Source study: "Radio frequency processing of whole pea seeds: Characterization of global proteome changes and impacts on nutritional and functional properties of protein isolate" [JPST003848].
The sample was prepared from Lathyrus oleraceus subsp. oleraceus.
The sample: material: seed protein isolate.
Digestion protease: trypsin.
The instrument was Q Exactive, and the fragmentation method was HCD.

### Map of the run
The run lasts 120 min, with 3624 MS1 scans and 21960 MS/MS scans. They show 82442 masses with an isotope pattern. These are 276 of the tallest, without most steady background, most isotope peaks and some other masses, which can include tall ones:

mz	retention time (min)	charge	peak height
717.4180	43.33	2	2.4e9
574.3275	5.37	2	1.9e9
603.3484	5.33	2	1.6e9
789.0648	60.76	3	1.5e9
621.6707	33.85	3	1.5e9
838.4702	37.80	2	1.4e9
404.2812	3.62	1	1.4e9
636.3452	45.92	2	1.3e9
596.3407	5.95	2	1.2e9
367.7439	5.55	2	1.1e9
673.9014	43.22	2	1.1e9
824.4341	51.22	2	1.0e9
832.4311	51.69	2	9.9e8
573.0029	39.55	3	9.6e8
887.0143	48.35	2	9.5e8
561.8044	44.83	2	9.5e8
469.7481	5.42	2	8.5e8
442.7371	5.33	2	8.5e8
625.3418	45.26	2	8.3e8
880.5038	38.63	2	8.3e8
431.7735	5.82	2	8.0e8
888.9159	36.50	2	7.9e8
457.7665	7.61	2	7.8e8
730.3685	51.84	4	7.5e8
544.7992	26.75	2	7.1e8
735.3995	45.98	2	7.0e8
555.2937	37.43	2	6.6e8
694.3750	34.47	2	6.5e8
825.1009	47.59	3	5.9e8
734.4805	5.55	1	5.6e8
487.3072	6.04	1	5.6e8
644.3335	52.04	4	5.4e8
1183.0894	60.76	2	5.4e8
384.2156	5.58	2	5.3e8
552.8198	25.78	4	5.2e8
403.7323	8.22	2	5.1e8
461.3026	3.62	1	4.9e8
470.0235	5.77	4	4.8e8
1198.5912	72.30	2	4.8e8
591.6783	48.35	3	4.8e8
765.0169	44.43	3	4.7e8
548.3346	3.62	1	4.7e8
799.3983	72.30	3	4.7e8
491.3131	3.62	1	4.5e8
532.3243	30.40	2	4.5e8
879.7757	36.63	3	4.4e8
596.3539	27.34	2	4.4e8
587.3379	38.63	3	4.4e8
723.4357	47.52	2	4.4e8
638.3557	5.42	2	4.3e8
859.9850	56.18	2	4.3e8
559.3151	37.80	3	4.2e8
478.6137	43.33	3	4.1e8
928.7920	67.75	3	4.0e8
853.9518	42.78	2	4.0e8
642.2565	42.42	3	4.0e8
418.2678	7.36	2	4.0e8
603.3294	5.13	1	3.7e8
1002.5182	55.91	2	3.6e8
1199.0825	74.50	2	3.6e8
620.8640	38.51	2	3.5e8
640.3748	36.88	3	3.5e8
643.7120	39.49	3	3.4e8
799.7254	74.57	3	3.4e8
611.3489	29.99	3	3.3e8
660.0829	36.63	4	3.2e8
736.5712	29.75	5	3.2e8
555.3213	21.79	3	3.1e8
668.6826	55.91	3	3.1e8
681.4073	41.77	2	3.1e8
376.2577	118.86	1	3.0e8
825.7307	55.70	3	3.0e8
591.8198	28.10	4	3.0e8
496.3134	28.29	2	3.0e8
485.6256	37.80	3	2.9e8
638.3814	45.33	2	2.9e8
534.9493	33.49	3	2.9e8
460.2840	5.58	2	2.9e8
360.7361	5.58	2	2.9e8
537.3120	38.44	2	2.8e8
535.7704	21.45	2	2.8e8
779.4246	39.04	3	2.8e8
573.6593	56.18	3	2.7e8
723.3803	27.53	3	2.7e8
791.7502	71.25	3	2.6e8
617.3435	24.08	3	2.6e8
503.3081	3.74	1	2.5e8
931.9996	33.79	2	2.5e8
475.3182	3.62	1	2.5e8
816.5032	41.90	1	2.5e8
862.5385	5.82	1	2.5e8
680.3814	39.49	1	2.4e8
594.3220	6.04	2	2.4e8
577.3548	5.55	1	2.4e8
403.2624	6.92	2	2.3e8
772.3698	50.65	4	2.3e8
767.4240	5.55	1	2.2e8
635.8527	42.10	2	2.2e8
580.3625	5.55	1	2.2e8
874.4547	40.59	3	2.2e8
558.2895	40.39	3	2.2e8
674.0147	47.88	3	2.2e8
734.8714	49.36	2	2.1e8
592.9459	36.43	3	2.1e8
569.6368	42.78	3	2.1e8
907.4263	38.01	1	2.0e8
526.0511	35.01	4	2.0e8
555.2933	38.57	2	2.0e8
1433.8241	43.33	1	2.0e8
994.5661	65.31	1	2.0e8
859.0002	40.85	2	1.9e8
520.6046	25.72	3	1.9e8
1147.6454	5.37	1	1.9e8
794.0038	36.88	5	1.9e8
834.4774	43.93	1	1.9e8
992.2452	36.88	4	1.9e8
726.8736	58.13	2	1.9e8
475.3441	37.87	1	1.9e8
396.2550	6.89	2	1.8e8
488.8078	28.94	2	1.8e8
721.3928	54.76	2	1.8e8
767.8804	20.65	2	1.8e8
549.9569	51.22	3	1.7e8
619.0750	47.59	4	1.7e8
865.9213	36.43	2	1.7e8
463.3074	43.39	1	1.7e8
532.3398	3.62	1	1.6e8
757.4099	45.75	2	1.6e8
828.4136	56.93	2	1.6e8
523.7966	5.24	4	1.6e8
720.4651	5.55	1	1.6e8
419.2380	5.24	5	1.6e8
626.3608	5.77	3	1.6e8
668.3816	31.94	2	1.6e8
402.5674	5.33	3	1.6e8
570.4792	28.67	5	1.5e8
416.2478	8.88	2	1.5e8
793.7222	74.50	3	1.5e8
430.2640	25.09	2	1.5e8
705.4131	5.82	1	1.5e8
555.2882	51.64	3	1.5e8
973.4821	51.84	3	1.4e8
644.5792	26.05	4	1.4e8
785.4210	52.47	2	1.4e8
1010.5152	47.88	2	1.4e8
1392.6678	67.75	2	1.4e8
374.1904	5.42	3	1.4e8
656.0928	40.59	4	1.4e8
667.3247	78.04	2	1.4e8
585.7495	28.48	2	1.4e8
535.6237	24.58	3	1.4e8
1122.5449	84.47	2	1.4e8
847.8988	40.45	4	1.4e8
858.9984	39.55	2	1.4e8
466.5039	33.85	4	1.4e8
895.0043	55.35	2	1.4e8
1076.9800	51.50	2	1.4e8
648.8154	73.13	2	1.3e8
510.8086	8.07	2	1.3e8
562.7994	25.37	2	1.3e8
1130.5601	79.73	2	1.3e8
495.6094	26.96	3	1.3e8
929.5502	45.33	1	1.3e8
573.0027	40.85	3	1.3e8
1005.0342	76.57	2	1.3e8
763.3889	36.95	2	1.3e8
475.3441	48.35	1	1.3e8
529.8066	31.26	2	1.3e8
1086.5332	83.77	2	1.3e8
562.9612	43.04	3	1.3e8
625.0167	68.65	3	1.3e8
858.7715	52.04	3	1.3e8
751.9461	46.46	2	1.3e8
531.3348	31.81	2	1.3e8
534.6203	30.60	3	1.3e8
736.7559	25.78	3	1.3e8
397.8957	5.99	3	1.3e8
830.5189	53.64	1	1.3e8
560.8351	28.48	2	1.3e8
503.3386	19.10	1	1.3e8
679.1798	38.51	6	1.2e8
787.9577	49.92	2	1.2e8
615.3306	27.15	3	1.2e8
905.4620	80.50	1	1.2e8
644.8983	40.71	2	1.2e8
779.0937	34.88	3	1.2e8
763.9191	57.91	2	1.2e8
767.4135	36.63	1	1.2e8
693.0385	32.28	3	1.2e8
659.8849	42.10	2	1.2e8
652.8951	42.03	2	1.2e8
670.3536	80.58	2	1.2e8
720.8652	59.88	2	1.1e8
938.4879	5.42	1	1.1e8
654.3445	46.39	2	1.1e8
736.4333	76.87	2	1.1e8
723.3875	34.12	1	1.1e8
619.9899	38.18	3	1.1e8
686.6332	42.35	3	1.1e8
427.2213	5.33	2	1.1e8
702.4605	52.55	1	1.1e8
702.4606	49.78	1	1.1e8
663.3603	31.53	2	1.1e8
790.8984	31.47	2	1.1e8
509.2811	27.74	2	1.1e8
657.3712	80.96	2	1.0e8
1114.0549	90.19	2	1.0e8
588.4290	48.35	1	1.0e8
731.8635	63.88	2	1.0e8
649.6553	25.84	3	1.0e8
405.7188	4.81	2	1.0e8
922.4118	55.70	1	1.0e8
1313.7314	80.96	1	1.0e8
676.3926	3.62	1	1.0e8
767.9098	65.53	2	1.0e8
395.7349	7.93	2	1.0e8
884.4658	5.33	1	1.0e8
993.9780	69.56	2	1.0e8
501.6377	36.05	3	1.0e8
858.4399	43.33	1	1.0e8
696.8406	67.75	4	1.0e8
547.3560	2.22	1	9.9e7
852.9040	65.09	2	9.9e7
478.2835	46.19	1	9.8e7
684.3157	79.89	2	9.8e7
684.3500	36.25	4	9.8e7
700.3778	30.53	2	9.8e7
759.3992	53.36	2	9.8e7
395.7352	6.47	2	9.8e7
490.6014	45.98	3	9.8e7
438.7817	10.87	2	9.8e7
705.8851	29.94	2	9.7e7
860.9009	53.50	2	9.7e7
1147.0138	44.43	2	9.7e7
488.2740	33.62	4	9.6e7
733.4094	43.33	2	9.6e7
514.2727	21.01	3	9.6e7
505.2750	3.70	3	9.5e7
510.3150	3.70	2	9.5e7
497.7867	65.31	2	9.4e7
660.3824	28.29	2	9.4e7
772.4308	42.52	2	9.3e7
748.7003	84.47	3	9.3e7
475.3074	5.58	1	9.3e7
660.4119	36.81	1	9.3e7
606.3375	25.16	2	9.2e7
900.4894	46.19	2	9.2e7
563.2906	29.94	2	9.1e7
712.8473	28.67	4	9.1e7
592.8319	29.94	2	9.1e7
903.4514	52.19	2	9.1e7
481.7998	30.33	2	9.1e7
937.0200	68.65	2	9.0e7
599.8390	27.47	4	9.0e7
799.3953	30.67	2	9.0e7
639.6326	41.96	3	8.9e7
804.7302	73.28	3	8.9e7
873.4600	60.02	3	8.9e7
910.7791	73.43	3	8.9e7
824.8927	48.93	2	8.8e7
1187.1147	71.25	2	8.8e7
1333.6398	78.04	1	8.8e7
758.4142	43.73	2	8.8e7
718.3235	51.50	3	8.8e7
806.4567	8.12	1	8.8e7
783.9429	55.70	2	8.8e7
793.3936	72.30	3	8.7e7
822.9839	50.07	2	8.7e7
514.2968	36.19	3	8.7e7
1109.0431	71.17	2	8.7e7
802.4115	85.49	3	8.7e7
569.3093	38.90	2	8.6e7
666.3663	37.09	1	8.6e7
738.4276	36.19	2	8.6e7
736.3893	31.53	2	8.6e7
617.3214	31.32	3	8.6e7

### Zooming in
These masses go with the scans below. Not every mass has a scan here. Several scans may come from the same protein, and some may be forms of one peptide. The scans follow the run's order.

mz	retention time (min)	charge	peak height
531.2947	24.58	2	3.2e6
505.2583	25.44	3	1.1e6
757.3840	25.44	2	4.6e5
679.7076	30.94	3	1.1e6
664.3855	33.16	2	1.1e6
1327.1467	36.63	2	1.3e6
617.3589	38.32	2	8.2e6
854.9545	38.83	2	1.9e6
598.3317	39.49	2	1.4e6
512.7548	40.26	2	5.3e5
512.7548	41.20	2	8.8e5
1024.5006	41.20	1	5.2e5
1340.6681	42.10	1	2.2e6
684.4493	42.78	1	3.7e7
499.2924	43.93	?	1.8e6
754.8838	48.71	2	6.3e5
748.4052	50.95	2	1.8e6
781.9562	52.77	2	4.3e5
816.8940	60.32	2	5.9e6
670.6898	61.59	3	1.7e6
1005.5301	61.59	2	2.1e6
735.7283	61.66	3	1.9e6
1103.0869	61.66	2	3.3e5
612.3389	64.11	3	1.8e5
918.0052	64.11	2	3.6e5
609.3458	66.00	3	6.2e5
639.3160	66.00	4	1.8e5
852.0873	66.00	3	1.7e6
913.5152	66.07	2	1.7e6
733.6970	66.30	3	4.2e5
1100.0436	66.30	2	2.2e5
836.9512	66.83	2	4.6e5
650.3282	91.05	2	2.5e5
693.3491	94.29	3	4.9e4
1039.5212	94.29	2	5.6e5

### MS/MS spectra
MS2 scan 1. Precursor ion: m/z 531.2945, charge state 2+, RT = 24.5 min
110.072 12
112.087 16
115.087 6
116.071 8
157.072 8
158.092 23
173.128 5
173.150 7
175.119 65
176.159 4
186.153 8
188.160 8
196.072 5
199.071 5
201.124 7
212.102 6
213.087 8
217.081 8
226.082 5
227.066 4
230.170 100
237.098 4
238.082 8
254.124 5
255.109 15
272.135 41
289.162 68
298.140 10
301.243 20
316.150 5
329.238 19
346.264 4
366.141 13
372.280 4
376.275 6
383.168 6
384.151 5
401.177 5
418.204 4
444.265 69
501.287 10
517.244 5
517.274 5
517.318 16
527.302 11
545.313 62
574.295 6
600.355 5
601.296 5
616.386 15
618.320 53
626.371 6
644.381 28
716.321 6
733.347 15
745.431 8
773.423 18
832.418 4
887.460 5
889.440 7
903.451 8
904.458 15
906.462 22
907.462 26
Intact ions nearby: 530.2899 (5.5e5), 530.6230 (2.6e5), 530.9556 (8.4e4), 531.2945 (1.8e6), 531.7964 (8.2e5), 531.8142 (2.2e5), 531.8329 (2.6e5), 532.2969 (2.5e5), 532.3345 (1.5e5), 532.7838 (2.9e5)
Best candidate: (+229.16)-VDTVENR (secure, 99%)
From: argininosuccinate synthase (KIW84_054050, A0A9D4WWL8)
Peaks accounted for: y1 175.119 | y2 289.162 | y3 418.204 | y4 517.274 | y5 618.320 | y6 733.347 | b1 329.238 | b2 444.265 | b3 545.313 | b4 644.381 | b5 773.423 | b6 887.460 | y1-NH3 158.092 | y2-NH3 272.135 | y3-NH3 401.177 | y5-NH3 601.296 | y6-NH3 716.321 | b3-H2O 527.302 | b4-H2O 626.371 | a1 301.243 | a3 517.318 | a4 616.386 | a5 745.431 | int TV-CO 173.128 | int DT-H2O 199.071 | int TV 201.124 | int DT 217.081 | int DTV-H2O 298.140 | int DTV 316.150 | immonium R-NH3 112.087 | tag ion 230.170

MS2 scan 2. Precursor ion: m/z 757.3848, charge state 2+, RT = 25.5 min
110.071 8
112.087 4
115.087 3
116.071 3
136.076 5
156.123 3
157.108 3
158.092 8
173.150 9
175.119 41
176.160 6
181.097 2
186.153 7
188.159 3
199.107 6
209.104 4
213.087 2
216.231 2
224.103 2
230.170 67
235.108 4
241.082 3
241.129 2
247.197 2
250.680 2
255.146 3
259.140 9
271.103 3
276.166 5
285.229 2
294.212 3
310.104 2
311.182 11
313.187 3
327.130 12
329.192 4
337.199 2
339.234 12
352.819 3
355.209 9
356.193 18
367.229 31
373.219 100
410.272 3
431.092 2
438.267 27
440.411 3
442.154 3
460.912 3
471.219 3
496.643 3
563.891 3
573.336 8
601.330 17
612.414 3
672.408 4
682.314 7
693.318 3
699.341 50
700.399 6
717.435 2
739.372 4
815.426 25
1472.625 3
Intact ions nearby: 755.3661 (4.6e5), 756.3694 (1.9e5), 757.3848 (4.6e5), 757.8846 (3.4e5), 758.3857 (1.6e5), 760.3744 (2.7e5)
Best candidate: (+229.16)-HAYVDPNDPTR (secure, 99%)
From: Uncharacterized protein (KIW84_043309, A0A9D4XH58)
Peaks accounted for: y1 175.119 | y2 276.166 | y3 373.219 | y6 699.341 | b1 367.229 | b2 438.267 | b3 601.330 | b4 700.399 | b5 815.426 | y1-H2O 157.108 | y1-NH3 158.092 | y2-NH3 259.140 | y3-H2O 355.209 | y3-NH3 356.193 | y4-NH3 471.219 | y6-NH3 682.314 | a1 339.234 | a2 410.272 | a3 573.336 | a4 672.408 | int PT-H2O 181.097 | int PT 199.107 | int DP 213.087 | int AY 235.108 | int DPN 327.130 | int DPND 442.154 | immonium H 110.071 | immonium R-NH3 112.087 | immonium Y 136.076 | tag ion 230.170

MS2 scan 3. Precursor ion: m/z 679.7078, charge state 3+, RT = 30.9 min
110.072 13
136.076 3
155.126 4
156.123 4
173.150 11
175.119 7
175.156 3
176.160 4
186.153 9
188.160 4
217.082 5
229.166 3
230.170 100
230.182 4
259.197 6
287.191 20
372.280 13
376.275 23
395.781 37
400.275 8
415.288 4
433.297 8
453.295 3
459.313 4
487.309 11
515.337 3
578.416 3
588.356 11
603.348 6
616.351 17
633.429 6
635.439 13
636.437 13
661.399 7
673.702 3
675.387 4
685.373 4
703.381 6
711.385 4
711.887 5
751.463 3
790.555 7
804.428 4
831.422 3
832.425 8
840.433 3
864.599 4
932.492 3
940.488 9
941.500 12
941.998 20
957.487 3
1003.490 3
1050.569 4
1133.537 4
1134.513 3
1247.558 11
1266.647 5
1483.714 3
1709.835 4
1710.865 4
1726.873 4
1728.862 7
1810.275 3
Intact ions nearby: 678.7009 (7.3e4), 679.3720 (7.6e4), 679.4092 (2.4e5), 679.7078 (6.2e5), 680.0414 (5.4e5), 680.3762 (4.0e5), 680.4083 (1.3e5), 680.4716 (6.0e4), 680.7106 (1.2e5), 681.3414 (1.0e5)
Best candidate: (+229.16)-GLSESEGNEDGK(+229.16)K(+229.16) (probable, 95%)
From: CBM20 domain-containing protein (KIW84_066600, A0A9D4WIK2)
Peaks accounted for: y1 376.275 | y3 790.555 | y3++ 395.781 | y4++ 453.295 | y7++ 603.348 | y9++ 711.385 | b1 287.191 | b2 400.275 | b3 487.309 | b4 616.351 | b5 703.381 | b6 832.425 | b8 1003.490 | b10 1247.558 | b12++ 831.422 | b5-H2O 685.373 | a1 259.197 | a2 372.280 | a3 459.313 | a4 588.356 | a5 675.387 | a6 804.428 | parent-H2O+++ 673.702 | tag ion 230.170 | y9++ isotope 711.887

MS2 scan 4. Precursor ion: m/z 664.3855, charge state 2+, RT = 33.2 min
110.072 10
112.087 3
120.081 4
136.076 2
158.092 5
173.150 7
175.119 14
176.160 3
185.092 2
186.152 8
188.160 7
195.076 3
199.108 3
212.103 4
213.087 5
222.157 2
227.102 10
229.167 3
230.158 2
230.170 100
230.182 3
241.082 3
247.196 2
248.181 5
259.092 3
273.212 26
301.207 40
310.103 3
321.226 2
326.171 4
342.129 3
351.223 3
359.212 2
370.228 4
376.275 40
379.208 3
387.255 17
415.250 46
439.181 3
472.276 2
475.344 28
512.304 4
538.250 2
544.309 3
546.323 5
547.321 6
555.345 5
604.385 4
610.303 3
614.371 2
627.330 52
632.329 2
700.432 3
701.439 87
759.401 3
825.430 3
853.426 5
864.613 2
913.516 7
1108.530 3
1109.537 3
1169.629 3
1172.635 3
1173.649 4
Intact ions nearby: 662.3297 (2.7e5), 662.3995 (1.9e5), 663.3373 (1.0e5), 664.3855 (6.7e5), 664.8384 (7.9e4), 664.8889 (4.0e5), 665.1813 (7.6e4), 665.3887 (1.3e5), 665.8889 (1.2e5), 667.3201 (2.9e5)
Best candidate: (+229.16)-ANPDPEVK(+229.16) (secure, 99%)
From: Peroxisomal fatty acid beta-oxidation multifunctional protein mfp2 (KIW84_014301, A0A9D5GZ09)
Peaks accounted for: y1 376.275 | y2 475.344 | y3 604.385 | y4 701.439 | y4++ 351.223 | y6 913.516 | b1 301.207 | b2 415.250 | b3 512.304 | b4 627.330 | b6 853.426 | b4-NH3 610.303 | a1 273.212 | a2 387.255 | a6 825.430 | int PD-CO 185.092 | int PE-CO 199.108 | int NP 212.103 | int PD 213.087 | int PE 227.102 | int PEV 326.171 | int DPE 342.129 | int PDPE 439.181 | int PDPEV 538.250 | tag ion 230.170

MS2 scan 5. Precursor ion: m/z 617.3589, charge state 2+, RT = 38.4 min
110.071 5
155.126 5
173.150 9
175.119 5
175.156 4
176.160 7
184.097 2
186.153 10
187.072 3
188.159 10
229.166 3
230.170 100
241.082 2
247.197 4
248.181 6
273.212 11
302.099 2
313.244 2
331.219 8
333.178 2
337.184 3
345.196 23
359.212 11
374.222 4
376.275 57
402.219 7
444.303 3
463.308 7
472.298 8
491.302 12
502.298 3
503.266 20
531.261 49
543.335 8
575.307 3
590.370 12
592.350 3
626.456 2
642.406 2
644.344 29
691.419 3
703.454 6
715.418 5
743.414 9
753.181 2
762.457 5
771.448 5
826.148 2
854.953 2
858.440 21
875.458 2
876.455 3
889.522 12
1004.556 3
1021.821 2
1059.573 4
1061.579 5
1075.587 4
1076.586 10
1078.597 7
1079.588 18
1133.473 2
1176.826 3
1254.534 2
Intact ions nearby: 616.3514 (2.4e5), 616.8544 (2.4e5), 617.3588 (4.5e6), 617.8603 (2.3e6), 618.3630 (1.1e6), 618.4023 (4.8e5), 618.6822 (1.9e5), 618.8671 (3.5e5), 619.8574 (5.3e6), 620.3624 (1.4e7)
Best candidate: (+229.16)-DGELVDK(+229.16) (secure, 99%)
From: Thioredoxin h (KIW84_050489, Q8GUR9)
Peaks accounted for: y1 376.275 | y2 491.302 | y3 590.370 | y4 703.454 | y6 889.522 | b1 345.196 | b2 402.219 | b3 531.261 | b4 644.344 | b5 743.414 | b6 858.440 | a2 374.222 | a3 503.266 | a5 715.418 | int GE 187.072 | tag ion 230.170

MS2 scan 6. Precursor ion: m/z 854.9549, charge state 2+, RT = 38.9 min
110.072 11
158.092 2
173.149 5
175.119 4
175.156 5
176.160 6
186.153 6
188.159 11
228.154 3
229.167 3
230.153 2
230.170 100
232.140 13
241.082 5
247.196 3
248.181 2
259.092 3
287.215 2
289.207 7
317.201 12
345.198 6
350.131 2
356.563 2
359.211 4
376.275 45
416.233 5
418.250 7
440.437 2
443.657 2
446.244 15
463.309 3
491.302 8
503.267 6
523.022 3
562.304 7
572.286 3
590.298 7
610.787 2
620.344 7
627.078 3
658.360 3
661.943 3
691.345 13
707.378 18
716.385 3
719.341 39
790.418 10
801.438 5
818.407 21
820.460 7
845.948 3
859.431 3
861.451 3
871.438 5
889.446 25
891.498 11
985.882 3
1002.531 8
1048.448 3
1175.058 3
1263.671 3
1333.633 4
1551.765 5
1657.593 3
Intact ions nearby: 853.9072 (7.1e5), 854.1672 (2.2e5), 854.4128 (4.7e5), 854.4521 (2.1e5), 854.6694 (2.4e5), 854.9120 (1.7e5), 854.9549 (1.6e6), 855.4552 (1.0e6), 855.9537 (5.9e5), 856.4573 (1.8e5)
Best candidate: (+229.16)-SEGSEVAISEDK(+229.16) (secure, 99%)
From: SHSP domain-containing protein (KIW84_077034, A0A9D4VZS2)
Peaks accounted for: y1 376.275 | y2 491.302 | y3 620.344 | y4 707.378 | y5 820.460 | y6 891.498 | y10 1263.671 | b1 317.201 | b2 446.244 | b3 503.267 | b4 590.298 | b5 719.341 | b6 818.407 | b7 889.446 | b8 1002.531 | b11 1333.633 | b4-H2O 572.286 | b7-H2O 871.438 | a1 289.207 | a2 418.250 | a4 562.304 | a5 691.345 | a6 790.418 | a7 861.451 | parent-H2O++ 845.948 | tag ion 230.170

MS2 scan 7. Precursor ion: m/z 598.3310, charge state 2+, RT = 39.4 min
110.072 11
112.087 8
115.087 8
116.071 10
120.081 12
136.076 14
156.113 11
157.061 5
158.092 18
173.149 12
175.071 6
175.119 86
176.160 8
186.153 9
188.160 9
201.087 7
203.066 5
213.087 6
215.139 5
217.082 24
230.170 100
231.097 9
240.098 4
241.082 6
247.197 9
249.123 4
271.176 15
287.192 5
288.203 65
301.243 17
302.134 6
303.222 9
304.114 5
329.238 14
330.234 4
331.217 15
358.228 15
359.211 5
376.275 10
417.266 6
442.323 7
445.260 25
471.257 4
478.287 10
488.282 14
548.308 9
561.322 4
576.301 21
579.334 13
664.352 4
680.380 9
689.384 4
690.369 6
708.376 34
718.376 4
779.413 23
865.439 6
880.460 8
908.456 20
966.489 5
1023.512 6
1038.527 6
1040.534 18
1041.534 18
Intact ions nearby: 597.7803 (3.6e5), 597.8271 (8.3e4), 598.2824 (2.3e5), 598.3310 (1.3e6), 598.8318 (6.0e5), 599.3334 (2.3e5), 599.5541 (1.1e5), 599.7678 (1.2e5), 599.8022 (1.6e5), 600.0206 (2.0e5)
Best candidate: (+229.16)-TFTEAEIR (secure, 99%)
From: CBM20 domain-containing protein (KIW84_066600, A0A9D4WIK2)
Peaks accounted for: y1 175.119 | y2 288.203 | y4 488.282 | y6 718.376 | y7 865.439 | b1 331.217 | b2 478.287 | b3 579.334 | b4 708.376 | b5 779.413 | b6 908.456 | y1-NH3 158.092 | y2-NH3 271.176 | y4-NH3 471.257 | b3-H2O 561.322 | b4-H2O 690.369 | a1 303.222 | a4 680.380 | a6 880.460 | int EA 201.087 | int TE-H2O 213.087 | int TE 231.097 | int FT 249.123 | int TEA 302.134 | immonium R-NH3 112.087 | immonium F 120.081 | tag ion 230.170

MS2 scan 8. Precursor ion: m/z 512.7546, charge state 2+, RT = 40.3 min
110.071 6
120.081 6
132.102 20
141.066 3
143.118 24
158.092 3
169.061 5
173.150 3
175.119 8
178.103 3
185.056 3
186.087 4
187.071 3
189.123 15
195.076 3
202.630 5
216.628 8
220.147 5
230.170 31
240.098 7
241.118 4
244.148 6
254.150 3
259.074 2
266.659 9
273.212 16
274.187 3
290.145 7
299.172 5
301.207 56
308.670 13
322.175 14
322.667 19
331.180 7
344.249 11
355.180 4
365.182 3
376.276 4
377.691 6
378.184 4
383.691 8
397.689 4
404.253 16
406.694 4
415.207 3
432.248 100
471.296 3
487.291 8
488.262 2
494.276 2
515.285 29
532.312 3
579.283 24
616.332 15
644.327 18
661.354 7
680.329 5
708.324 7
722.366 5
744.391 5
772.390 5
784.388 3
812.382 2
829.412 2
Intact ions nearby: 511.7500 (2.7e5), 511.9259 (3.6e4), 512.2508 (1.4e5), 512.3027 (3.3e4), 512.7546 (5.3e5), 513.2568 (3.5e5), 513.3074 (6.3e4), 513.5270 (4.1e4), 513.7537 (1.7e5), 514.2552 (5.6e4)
Best candidate: (+229.16)-AMM(+15.99)EQGI (secure, 98%)
From: argininosuccinate synthase (KIW84_054050, A0A9D4WWL8)
Peaks accounted for: y1 132.102 | y2 189.123 | b1 301.207 | b2 432.248 | b3 579.283 | b4 708.324 | y3-H2O 299.172 | b3-CH4SO 515.285 | b4-CH4SO 644.327 | b5-CH4SO 772.390 | b6-CH4SO 829.412 | a1 273.212 | a2 404.253 | a4 680.329 | tag ion 230.170

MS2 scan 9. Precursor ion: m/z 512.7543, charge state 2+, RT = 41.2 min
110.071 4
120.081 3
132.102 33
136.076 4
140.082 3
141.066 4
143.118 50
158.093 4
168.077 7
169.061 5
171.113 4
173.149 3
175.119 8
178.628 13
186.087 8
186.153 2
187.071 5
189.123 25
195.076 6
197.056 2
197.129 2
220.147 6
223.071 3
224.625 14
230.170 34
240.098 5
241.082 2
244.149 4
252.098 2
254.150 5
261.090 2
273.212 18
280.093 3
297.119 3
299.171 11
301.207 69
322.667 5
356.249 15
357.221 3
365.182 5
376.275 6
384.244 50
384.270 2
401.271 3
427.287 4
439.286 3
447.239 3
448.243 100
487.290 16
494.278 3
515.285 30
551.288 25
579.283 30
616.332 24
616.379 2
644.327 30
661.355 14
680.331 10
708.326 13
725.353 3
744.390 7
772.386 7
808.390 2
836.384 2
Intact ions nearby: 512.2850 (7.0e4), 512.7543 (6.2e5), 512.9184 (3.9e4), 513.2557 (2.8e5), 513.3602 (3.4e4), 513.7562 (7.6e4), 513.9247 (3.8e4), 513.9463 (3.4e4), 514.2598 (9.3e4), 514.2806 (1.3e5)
Same precursor as scan 8. A modification may sit on another residue here, which would move the fragments between the two sites. The peaks in common include scan 8's b1, b3, b4, y1 and y2.
Best candidate: (+229.16)-AM(+15.99)MEQGI (secure, 99%)
From: argininosuccinate synthase (KIW84_054050, A0A9D4WWL8)
Peaks accounted for: y1 132.102 | y2 189.123 | b1 301.207 | b2 448.243 | b3 579.283 | b4 708.326 | b5 836.384 | y2-H2O 171.113 | y3-H2O 299.171 | b2-CH4SO 384.244 | b3-CH4SO 515.285 | b4-CH4SO 644.327 | b5-CH4SO 772.386 | a1 273.212 | a3 551.288 | a4 680.331 | a5 808.390 | tag ion 230.170

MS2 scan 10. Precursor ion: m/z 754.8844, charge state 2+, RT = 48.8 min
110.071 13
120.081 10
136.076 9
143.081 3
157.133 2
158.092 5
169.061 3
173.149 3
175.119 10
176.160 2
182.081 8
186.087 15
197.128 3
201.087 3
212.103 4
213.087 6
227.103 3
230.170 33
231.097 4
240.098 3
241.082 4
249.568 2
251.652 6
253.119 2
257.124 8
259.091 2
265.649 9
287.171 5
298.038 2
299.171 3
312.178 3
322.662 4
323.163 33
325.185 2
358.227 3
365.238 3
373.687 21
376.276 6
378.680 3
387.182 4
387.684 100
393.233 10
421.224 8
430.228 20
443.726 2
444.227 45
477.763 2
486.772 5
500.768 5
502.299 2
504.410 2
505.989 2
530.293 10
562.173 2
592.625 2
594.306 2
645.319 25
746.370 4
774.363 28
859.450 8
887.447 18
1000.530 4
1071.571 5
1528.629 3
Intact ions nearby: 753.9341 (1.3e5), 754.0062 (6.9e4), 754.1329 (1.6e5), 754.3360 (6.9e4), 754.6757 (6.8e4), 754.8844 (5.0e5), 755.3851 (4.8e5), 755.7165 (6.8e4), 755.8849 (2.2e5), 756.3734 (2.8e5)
Best candidate: (+229.16)-YHDELIANAAY (secure, 99%)
From: Fructose-bisphosphate aldolase, cytoplasmic isozyme 2 (P46257)
Peaks accounted for: y1 182.081 | y2 253.119 | b1 393.233 | b2 530.293 | b3 645.319 | b4 774.363 | b5 887.447 | b5++ 444.227 | b6 1000.530 | b6++ 500.768 | b7 1071.571 | a1 365.238 | a2 502.299 | a5 859.450 | parent-NH3++ 746.370 | int ANA 257.124 | int IAN 299.171 | immonium H 110.071 | immonium Y 136.076 | tag ion 230.170

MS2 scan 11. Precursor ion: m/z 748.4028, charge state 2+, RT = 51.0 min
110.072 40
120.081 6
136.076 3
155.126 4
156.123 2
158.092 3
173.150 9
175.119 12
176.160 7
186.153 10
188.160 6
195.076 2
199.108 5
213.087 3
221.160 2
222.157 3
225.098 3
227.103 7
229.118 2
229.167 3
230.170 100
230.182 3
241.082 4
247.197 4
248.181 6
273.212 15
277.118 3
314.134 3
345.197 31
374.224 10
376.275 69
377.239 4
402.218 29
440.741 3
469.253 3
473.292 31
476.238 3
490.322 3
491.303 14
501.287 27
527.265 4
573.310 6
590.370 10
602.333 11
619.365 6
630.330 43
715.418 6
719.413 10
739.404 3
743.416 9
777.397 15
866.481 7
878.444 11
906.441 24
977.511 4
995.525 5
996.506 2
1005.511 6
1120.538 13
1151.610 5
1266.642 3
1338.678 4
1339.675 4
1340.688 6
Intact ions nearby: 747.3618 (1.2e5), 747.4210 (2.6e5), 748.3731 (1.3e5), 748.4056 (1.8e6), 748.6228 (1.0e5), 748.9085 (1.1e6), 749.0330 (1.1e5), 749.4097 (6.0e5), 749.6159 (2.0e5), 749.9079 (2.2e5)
Best candidate: (+229.16)-DGVEFEVDK(+229.16) (probable, 90%)
From: Uncharacterized protein (KIW84_043309, A0A9D4XH58)
Peaks accounted for: y1 376.275 | y2 491.303 | y3 590.370 | y4 719.413 | y5 866.481 | y6 995.525 | y8 1151.610 | b1 345.197 | b2 402.218 | b3 501.287 | b4 630.330 | b5 777.397 | b6 906.441 | b7 1005.511 | b8 1120.538 | y6-H2O 977.511 | a2 374.224 | a3 473.292 | a4 602.333 | a6 878.444 | parent-H2O++ 739.404 | int VE 229.118 | int EF 277.118 | immonium F 120.081 | tag ion 230.170

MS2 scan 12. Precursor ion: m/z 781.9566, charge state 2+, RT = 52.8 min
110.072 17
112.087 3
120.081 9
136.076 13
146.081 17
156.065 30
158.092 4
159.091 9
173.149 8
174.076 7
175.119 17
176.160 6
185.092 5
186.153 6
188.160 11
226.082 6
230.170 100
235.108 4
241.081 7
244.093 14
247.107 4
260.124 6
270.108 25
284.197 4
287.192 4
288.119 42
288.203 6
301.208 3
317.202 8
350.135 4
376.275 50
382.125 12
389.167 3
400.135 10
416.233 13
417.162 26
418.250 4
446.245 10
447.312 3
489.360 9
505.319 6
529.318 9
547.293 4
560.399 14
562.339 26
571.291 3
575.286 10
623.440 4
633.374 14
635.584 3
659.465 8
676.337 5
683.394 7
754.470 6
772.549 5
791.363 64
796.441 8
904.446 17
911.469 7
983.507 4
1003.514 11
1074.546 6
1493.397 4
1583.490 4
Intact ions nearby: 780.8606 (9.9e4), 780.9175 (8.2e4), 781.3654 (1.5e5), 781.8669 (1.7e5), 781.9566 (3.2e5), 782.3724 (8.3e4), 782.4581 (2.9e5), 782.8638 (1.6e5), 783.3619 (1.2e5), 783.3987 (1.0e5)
Best candidate: (+229.16)-SEETDIVALK(+229.16) (secure, 99%)
From: Aspartic proteinase (KIW84_040157, A0A9D4X9E6)
Peaks accounted for: y1 376.275 | y2 489.360 | y3 560.399 | y4 659.465 | y5 772.549 | b1 317.202 | b2 446.245 | b3 575.286 | b4 676.337 | b5 791.363 | b6 904.446 | b7 1003.514 | b8 1074.546 | a2 418.250 | a3 547.293 | int IVA 284.197 | tag ion 230.170

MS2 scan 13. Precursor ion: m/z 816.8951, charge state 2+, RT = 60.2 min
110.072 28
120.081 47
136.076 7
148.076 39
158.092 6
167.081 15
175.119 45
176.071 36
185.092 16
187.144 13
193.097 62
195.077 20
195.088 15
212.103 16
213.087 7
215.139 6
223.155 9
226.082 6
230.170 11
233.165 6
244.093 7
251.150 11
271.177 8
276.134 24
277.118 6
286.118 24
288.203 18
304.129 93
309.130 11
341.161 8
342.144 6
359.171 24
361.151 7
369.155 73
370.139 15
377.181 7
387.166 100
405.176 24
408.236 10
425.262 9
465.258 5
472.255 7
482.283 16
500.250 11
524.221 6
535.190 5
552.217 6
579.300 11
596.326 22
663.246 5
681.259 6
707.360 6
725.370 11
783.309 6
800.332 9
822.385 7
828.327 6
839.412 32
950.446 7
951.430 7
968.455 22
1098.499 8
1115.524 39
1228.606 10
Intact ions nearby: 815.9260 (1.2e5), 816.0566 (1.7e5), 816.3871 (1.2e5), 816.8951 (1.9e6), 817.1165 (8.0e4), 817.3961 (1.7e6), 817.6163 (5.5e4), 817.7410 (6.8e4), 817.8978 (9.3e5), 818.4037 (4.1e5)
Best candidate: no confident match

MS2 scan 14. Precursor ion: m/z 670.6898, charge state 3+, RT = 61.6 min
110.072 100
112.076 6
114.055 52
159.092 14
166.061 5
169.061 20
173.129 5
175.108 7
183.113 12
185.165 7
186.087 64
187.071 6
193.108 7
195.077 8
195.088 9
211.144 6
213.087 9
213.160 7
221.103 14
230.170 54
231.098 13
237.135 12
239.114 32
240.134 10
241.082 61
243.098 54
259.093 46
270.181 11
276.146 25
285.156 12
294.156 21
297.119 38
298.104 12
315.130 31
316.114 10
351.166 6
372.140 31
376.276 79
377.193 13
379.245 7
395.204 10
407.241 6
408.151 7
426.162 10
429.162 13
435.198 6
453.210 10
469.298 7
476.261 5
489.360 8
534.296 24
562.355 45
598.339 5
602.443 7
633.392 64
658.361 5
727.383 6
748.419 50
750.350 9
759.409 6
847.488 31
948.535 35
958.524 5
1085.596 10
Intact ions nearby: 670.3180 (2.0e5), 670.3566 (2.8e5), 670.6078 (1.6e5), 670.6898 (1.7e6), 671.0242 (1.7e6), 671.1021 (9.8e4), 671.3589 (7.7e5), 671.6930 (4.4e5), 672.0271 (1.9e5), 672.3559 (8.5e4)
Best candidate: (+42.01)-AEEGQVIGVHTVDAWK(+229.16) (secure, 99%)
From: Thioredoxin h (KIW84_050489, Q8GUR9)
Peaks accounted for: y1 376.276 | y2 562.355 | y3 633.392 | y4 748.419 | y5 847.488 | y6 948.535 | y7 1085.596 | b1 114.055 | b2 243.098 | b3 372.140 | b4 429.162 | y7-H2O++ 534.296 | int EG-H2O 169.061 | int VI-CO 185.165 | int GQ 186.087 | int EG 187.071 | int VI 213.160 | int HT-H2O 221.103 | int EE-CO 231.098 | int VH 237.135 | int HT 239.114 | int EE-H2O 241.082 | int EE 259.093 | int VIG 270.181 | int GQV 285.156 | int GVH 294.156 | int EGQ-H2O 297.119 | int EEG-H2O 298.104 | int EGQ 315.130 | int EEG 316.114 | int GVHT 395.204 | int IGVH 407.241 | int HTVD 453.210 | immonium H 110.072 | immonium W 159.092 | tag ion 230.170

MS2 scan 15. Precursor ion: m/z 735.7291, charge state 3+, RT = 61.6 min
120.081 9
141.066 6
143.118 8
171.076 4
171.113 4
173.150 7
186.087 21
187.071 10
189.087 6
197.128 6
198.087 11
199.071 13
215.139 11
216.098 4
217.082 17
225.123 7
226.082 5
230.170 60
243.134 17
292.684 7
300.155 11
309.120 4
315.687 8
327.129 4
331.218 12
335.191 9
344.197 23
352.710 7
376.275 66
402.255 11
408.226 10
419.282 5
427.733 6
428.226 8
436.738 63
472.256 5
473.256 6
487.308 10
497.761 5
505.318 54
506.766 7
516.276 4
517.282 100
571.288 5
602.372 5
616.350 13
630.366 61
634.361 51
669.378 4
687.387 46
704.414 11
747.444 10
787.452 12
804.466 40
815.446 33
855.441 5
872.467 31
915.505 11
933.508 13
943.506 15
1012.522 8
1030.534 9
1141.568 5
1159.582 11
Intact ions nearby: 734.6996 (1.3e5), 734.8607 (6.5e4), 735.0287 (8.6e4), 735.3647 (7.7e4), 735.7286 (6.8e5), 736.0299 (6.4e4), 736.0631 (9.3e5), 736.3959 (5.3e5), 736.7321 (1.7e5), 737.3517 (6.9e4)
Best candidate: (+229.16)-TADLGQGASELEGLEEK(+229.16) (secure, 99%)
From: argininosuccinate synthase (KIW84_054050, A0A9D4WWL8)
Peaks accounted for: y1 376.275 | y2 505.318 | y3 634.361 | y4 747.444 | y5 804.466 | y6 933.508 | b1 331.218 | b2 402.255 | b3 517.282 | b4 630.366 | b5 687.387 | b6 815.446 | b7 872.467 | b8 943.506 | b9 1030.534 | b10 1159.582 | y2-H2O 487.308 | y3-H2O 616.350 | y6-H2O 915.505 | b5-H2O 669.378 | b7-NH3 855.441 | b9-H2O 1012.522 | b10-H2O 1141.568 | a4 602.372 | a6 787.452 | int LG-CO 143.118 | int LG 171.113 | int GQ 186.087 | int AD 187.071 | int SE-CO 189.087 | int GAS-H2O 198.087 | int SE-H2O 199.071 | int EL-CO 215.139 | int GAS 216.098 | int SE 217.082 | int EL-H2O 225.123 | int EL 243.134 | int ADL 300.155 | tag ion 230.170

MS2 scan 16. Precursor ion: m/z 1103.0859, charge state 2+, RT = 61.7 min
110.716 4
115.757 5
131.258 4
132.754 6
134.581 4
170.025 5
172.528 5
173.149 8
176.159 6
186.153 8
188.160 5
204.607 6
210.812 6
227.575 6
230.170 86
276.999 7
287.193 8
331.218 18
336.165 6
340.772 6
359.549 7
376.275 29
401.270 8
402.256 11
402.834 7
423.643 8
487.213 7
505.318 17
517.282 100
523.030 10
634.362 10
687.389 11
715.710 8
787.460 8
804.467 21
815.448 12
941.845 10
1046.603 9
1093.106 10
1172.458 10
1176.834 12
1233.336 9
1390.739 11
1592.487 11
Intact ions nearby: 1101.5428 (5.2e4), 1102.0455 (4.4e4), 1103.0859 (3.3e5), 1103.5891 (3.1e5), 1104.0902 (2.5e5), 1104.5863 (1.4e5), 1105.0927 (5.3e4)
The same neutral mass as scan 15, at another charge and at about the same time. The peaks in common include that scan's b2, b3, b5, b6, y1, y2, y3 and y5.
Best candidate: (+229.16)-TADLGQGASELEGLEEK(+229.16) (secure, 99%)
From: argininosuccinate synthase (KIW84_054050, A0A9D4WWL8)
Peaks accounted for: y1 376.275 | y2 505.318 | y3 634.362 | y5 804.467 | y7 1046.603 | y11 1390.739 | b1 331.218 | b2 402.256 | b3 517.282 | b5 687.389 | b6 815.448 | tag ion 230.170

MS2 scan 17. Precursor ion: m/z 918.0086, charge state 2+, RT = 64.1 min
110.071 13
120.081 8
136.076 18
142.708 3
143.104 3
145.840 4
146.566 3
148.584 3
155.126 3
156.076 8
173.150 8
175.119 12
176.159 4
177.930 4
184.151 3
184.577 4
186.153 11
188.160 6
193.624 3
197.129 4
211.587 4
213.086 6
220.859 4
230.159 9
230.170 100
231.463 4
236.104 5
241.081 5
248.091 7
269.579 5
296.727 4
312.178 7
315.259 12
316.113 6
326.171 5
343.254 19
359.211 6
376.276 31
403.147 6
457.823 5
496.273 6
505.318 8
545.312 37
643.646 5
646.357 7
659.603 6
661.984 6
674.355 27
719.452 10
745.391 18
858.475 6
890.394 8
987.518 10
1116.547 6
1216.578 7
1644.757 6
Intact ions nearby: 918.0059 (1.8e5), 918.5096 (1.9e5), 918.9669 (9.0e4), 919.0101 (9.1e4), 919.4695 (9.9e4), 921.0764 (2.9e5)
Best candidate: (+229.16)-LSDEAIEETLEK(+229.16) (secure, 99%)
From: Cullin-1 (KIW84_041012, A0A9D4X941)
Peaks accounted for: y1 376.276 | y2 505.318 | y4 719.452 | b1 343.254 | b3 545.312 | b4 674.355 | b5 745.391 | b6 858.475 | b7 987.518 | a1 315.259 | a4 646.357 | int DEA 316.113 | int SDEA 403.147 | tag ion 230.170

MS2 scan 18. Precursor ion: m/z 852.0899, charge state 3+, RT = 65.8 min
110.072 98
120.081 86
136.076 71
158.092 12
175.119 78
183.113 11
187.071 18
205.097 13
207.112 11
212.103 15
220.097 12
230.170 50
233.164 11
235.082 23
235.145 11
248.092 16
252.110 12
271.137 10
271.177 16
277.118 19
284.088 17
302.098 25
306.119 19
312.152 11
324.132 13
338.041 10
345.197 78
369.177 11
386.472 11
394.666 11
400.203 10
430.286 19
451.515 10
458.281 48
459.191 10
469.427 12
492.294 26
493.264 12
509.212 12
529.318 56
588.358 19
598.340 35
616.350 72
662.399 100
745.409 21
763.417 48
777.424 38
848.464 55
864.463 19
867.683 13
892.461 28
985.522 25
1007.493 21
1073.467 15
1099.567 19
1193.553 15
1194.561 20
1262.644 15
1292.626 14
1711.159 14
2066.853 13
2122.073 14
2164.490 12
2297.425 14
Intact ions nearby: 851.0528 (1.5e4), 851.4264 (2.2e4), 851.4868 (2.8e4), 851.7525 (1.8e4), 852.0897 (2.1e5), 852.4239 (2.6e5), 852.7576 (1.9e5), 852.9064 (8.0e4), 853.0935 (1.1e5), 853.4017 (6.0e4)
Best candidate: (+229.16)-DIASFEDGEVYNHADAVGFIR (secure, 99%)
From: argininosuccinate synthase (KIW84_054050, A0A9D4WWL8)
Peaks accounted for: y1 175.119 | y4 492.294 | y6 662.399 | y7 777.424 | y8 848.464 | y9 985.522 | y9++ 493.264 | y10 1099.567 | b1 345.197 | b2 458.281 | b3 529.318 | b4 616.350 | b5 763.417 | b6 892.461 | b7 1007.493 | b9 1193.553 | b10 1292.626 | y1-NH3 158.092 | y2-NH3 271.177 | b4-H2O 598.340 | b5-H2O 745.409 | a2 430.286 | a4 588.358 | a6 864.463 | int GE 187.071 | int GF 205.097 | int NH 252.110 | int FE 277.118 | int EDG-H2O 284.088 | int EDG 302.098 | int HAD 324.132 | immonium H 110.072 | immonium F 120.081 | immonium Y 136.076 | tag ion 230.170 | b9 isotope 1194.561

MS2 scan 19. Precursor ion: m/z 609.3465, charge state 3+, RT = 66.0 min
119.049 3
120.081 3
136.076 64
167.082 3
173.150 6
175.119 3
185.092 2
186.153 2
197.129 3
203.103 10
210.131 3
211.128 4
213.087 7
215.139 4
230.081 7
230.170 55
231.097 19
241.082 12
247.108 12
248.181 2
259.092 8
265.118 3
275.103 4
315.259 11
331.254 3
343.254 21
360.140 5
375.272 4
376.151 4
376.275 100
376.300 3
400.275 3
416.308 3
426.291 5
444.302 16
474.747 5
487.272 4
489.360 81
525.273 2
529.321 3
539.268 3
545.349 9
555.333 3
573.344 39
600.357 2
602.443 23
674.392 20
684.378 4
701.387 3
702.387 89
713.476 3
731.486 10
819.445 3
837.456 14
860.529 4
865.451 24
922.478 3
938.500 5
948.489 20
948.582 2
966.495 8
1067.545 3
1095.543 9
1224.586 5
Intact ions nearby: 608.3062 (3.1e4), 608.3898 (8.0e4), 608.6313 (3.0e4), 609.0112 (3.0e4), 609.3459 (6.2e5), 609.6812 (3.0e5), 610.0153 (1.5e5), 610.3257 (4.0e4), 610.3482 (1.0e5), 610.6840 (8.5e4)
Best candidate: (+229.16)-LTEEYTEELLK(+229.16) (secure, 99%)
From: CBM20 domain-containing protein (KIW84_066600, A0A9D4WIK2)
Peaks accounted for: y1 376.275 | y2 489.360 | y3 602.443 | y4 731.486 | y5 860.529 | b1 343.254 | b2 444.302 | b3 573.344 | b4 702.387 | b5 865.451 | b6 966.495 | b7 1095.543 | b8 1224.586 | y4-H2O 713.476 | b2-H2O 426.291 | b3-H2O 555.333 | b4-H2O 684.378 | b6-H2O 948.489 | a1 315.259 | a2 416.308 | a3 545.349 | a4 674.392 | a5 837.456 | a6 938.500 | a7 1067.545 | int TE-CO 203.103 | int TE-H2O 213.087 | int TE 231.097 | int EE-H2O 241.082 | int YT-H2O 247.108 | int EE 259.092 | int YT 265.118 | int TEE 360.140 | immonium Y 136.076 | tag ion 230.170

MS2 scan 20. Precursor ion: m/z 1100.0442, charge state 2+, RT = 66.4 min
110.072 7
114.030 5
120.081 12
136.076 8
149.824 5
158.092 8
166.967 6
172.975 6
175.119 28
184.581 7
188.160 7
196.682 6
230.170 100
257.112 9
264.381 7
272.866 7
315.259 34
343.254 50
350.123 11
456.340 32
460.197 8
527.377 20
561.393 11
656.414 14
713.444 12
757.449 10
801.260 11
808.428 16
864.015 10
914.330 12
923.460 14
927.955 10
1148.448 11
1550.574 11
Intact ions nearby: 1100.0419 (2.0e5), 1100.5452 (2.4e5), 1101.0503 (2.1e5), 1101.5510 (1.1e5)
Best candidate: (+229.16)-LIAEGFGEDDDAAYSQLR (probable, 90%)
From: AP-4 complex subunit epsilon (KIW84_043249, A0A9D5ANV1)
Peaks accounted for: y1 175.119 | y7 808.428 | y8 923.460 | b1 343.254 | b2 456.340 | b3 527.377 | b4 656.414 | b5 713.444 | y1-NH3 158.092 | a1 315.259 | immonium F 120.081 | immonium Y 136.076 | tag ion 230.170

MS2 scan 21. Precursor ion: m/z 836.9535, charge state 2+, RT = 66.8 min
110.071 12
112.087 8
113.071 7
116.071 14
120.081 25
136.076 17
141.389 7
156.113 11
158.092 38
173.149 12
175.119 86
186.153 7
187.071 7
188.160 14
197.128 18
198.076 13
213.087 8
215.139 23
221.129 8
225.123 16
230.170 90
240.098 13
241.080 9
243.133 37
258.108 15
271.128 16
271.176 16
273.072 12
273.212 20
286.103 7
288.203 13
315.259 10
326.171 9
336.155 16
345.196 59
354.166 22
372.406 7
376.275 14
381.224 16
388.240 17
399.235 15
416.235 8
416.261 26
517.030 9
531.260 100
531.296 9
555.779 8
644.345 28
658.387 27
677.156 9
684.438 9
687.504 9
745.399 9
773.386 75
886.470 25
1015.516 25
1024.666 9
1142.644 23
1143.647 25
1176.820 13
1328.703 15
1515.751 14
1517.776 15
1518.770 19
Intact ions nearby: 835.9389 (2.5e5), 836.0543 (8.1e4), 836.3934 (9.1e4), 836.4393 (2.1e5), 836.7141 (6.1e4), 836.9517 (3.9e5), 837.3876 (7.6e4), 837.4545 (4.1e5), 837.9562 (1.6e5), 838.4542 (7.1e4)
Best candidate: (+229.16)-DADIEIELEQLR (secure, 99%)
From: Membrane-associated protein VIPP1, chloroplastic (VIPP1, Q03943)
Peaks accounted for: y1 175.119 | y2 288.203 | y3 416.261 | y5 658.387 | y9 1142.644 | y11 1328.703 | b1 345.196 | b2 416.235 | b3 531.260 | b4 644.345 | b5 773.386 | b6 886.470 | b7 1015.516 | y1-NH3 158.092 | y2-NH3 271.176 | y3-NH3 399.235 | a2 388.240 | int AD 187.071 | int IE-CO 215.139 | int IE-H2O 225.123 | int EQ-H2O 240.098 | int IE 243.133 | int EQ 258.108 | immonium R-NH3 112.087 | tag ion 230.170 | y9 isotope 1143.647

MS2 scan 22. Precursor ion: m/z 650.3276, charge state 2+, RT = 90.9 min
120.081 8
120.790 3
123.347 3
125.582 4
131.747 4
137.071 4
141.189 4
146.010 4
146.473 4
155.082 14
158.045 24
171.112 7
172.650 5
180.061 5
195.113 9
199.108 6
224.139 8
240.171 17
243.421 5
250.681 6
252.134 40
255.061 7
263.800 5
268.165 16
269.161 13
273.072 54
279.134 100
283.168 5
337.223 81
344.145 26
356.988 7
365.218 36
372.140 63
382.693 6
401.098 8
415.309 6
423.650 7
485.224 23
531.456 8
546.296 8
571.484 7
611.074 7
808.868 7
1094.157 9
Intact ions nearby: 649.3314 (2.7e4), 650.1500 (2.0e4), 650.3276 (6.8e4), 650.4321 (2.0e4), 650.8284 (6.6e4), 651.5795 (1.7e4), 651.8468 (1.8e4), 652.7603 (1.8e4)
Best candidate: no reliable match

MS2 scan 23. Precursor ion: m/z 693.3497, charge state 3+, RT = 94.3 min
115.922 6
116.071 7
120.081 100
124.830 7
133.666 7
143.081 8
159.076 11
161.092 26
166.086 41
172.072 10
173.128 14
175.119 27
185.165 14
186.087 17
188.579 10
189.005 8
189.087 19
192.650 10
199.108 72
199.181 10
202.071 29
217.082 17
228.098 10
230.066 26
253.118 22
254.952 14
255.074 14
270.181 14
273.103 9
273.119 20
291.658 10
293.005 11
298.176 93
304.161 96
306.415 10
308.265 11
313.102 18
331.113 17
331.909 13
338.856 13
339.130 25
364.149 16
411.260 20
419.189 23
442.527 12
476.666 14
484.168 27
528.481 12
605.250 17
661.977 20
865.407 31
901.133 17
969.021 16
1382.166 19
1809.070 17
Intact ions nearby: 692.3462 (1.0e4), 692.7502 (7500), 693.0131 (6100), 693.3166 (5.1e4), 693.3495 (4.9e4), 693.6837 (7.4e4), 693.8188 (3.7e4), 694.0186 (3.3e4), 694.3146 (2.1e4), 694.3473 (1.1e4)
Best candidate: (+42.01)-GVVIIDGTTVTDFIADDER (probable, 90%)
From: EF-hand domain-containing protein (KIW84_044709, A0A9D4XIE0)
Peaks accounted for: y1 175.119 | y2 304.161 | y3 419.189 | y5 605.250 | y7 865.407 | b2 199.108 | b3 298.176 | b4 411.260 | a3 270.181 | int GT 159.076 | int TD-CO 189.087 | int TD 217.082 | int TDF 364.149 | immonium F 120.081

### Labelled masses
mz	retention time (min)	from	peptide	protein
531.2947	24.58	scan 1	(+229.16)-VDTVENR	argininosuccinate synthase (A0A9D4WWL8)
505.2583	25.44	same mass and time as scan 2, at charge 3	(+229.16)-HAYVDPNDPTR	Uncharacterized protein (A0A9D4XH58)
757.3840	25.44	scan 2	(+229.16)-HAYVDPNDPTR	Uncharacterized protein (A0A9D4XH58)
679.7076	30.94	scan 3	(+229.16)-GLSESEGNEDGK(+229.16)K(+229.16)	CBM20 domain-containing protein (A0A9D4WIK2)
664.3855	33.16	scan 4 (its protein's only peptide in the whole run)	(+229.16)-ANPDPEVK(+229.16)	Peroxisomal fatty acid beta-oxidation multifunctional protein mfp2 (A0A9D5GZ09) (rests on one peptide)
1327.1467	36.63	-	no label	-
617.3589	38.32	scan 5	(+229.16)-DGELVDK(+229.16)	Thioredoxin h (Q8GUR9)
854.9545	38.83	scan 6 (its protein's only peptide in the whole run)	(+229.16)-SEGSEVAISEDK(+229.16)	SHSP domain-containing protein (A0A9D4VZS2) (rests on one peptide)
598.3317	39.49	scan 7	(+229.16)-TFTEAEIR	CBM20 domain-containing protein (A0A9D4WIK2)
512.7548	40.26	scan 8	(+229.16)-AMM(+15.99)EQGI	argininosuccinate synthase (A0A9D4WWL8)
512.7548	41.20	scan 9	(+229.16)-AM(+15.99)MEQGI	argininosuccinate synthase (A0A9D4WWL8)
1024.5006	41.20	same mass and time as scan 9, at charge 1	(+229.16)-AM(+15.99)MEQGI	argininosuccinate synthase (A0A9D4WWL8)
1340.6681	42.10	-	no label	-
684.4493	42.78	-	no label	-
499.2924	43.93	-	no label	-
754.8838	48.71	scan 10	(+229.16)-YHDELIANAAY	Fructose-bisphosphate aldolase, cytoplasmic isozyme 2 (P46257)
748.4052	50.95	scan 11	(+229.16)-DGVEFEVDK(+229.16)	Uncharacterized protein (A0A9D4XH58)
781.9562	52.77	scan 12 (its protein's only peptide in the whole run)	(+229.16)-SEETDIVALK(+229.16)	Aspartic proteinase (A0A9D4X9E6) (rests on one peptide)
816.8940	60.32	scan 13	no label	-
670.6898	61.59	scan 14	(+42.01)-AEEGQVIGVHTVDAWK(+229.16)	Thioredoxin h (Q8GUR9)
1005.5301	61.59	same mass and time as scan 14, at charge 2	(+42.01)-AEEGQVIGVHTVDAWK(+229.16)	Thioredoxin h (Q8GUR9)
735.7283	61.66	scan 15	(+229.16)-TADLGQGASELEGLEEK(+229.16)	argininosuccinate synthase (A0A9D4WWL8)
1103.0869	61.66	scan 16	(+229.16)-TADLGQGASELEGLEEK(+229.16)	argininosuccinate synthase (A0A9D4WWL8)
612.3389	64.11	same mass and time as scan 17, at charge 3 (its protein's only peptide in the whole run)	(+229.16)-LSDEAIEETLEK(+229.16)	Cullin-1 (A0A9D4X941) (rests on one peptide)
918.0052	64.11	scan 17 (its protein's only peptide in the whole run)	(+229.16)-LSDEAIEETLEK(+229.16)	Cullin-1 (A0A9D4X941) (rests on one peptide)
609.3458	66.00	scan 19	(+229.16)-LTEEYTEELLK(+229.16)	CBM20 domain-containing protein (A0A9D4WIK2)
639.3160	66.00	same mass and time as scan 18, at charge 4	(+229.16)-DIASFEDGEVYNHADAVGFIR	argininosuccinate synthase (A0A9D4WWL8)
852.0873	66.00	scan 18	(+229.16)-DIASFEDGEVYNHADAVGFIR	argininosuccinate synthase (A0A9D4WWL8)
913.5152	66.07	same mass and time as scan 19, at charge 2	(+229.16)-LTEEYTEELLK(+229.16)	CBM20 domain-containing protein (A0A9D4WIK2)
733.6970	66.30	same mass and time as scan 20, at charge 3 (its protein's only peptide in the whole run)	(+229.16)-LIAEGFGEDDDAAYSQLR	AP-4 complex subunit epsilon (A0A9D5ANV1) (rests on one peptide)
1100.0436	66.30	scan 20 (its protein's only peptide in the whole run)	(+229.16)-LIAEGFGEDDDAAYSQLR	AP-4 complex subunit epsilon (A0A9D5ANV1) (rests on one peptide)
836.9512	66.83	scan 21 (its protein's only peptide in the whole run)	(+229.16)-DADIEIELEQLR	VIPP1 (rests on one peptide)
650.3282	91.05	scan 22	no label	-
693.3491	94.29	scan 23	(+42.01)-GVVIIDGTTVTDFIADDER	EF-hand domain-containing protein (A0A9D4XIE0)
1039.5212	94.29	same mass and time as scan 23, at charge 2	(+42.01)-GVVIIDGTTVTDFIADDER	EF-hand domain-containing protein (A0A9D4XIE0)

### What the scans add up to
- Scans 1, 8, 9, 15, 16 and 18: 4 peptides of argininosuccinate synthase (KIW84_054050, A0A9D4WWL8). These scans cover residues 114-130, 337-343, 444-464 and 474-480 of its 480 residues.
- Scans 2 and 11: 2 peptides of Uncharacterized protein (KIW84_043309, A0A9D4XH58). These scans cover residues 26-34 and 170-180 of its 208 residues.
- Scans 3, 7 and 19: 3 peptides of CBM20 domain-containing protein (KIW84_066600, A0A9D4WIK2). These scans cover residues 595-607, 623-633 and 655-662 of its 1172 residues.
- Scans 5 and 14: 2 peptides of Thioredoxin h (KIW84_050489, Q8GUR9). These scans cover residues 2-17 and 89-95 of its 113 residues.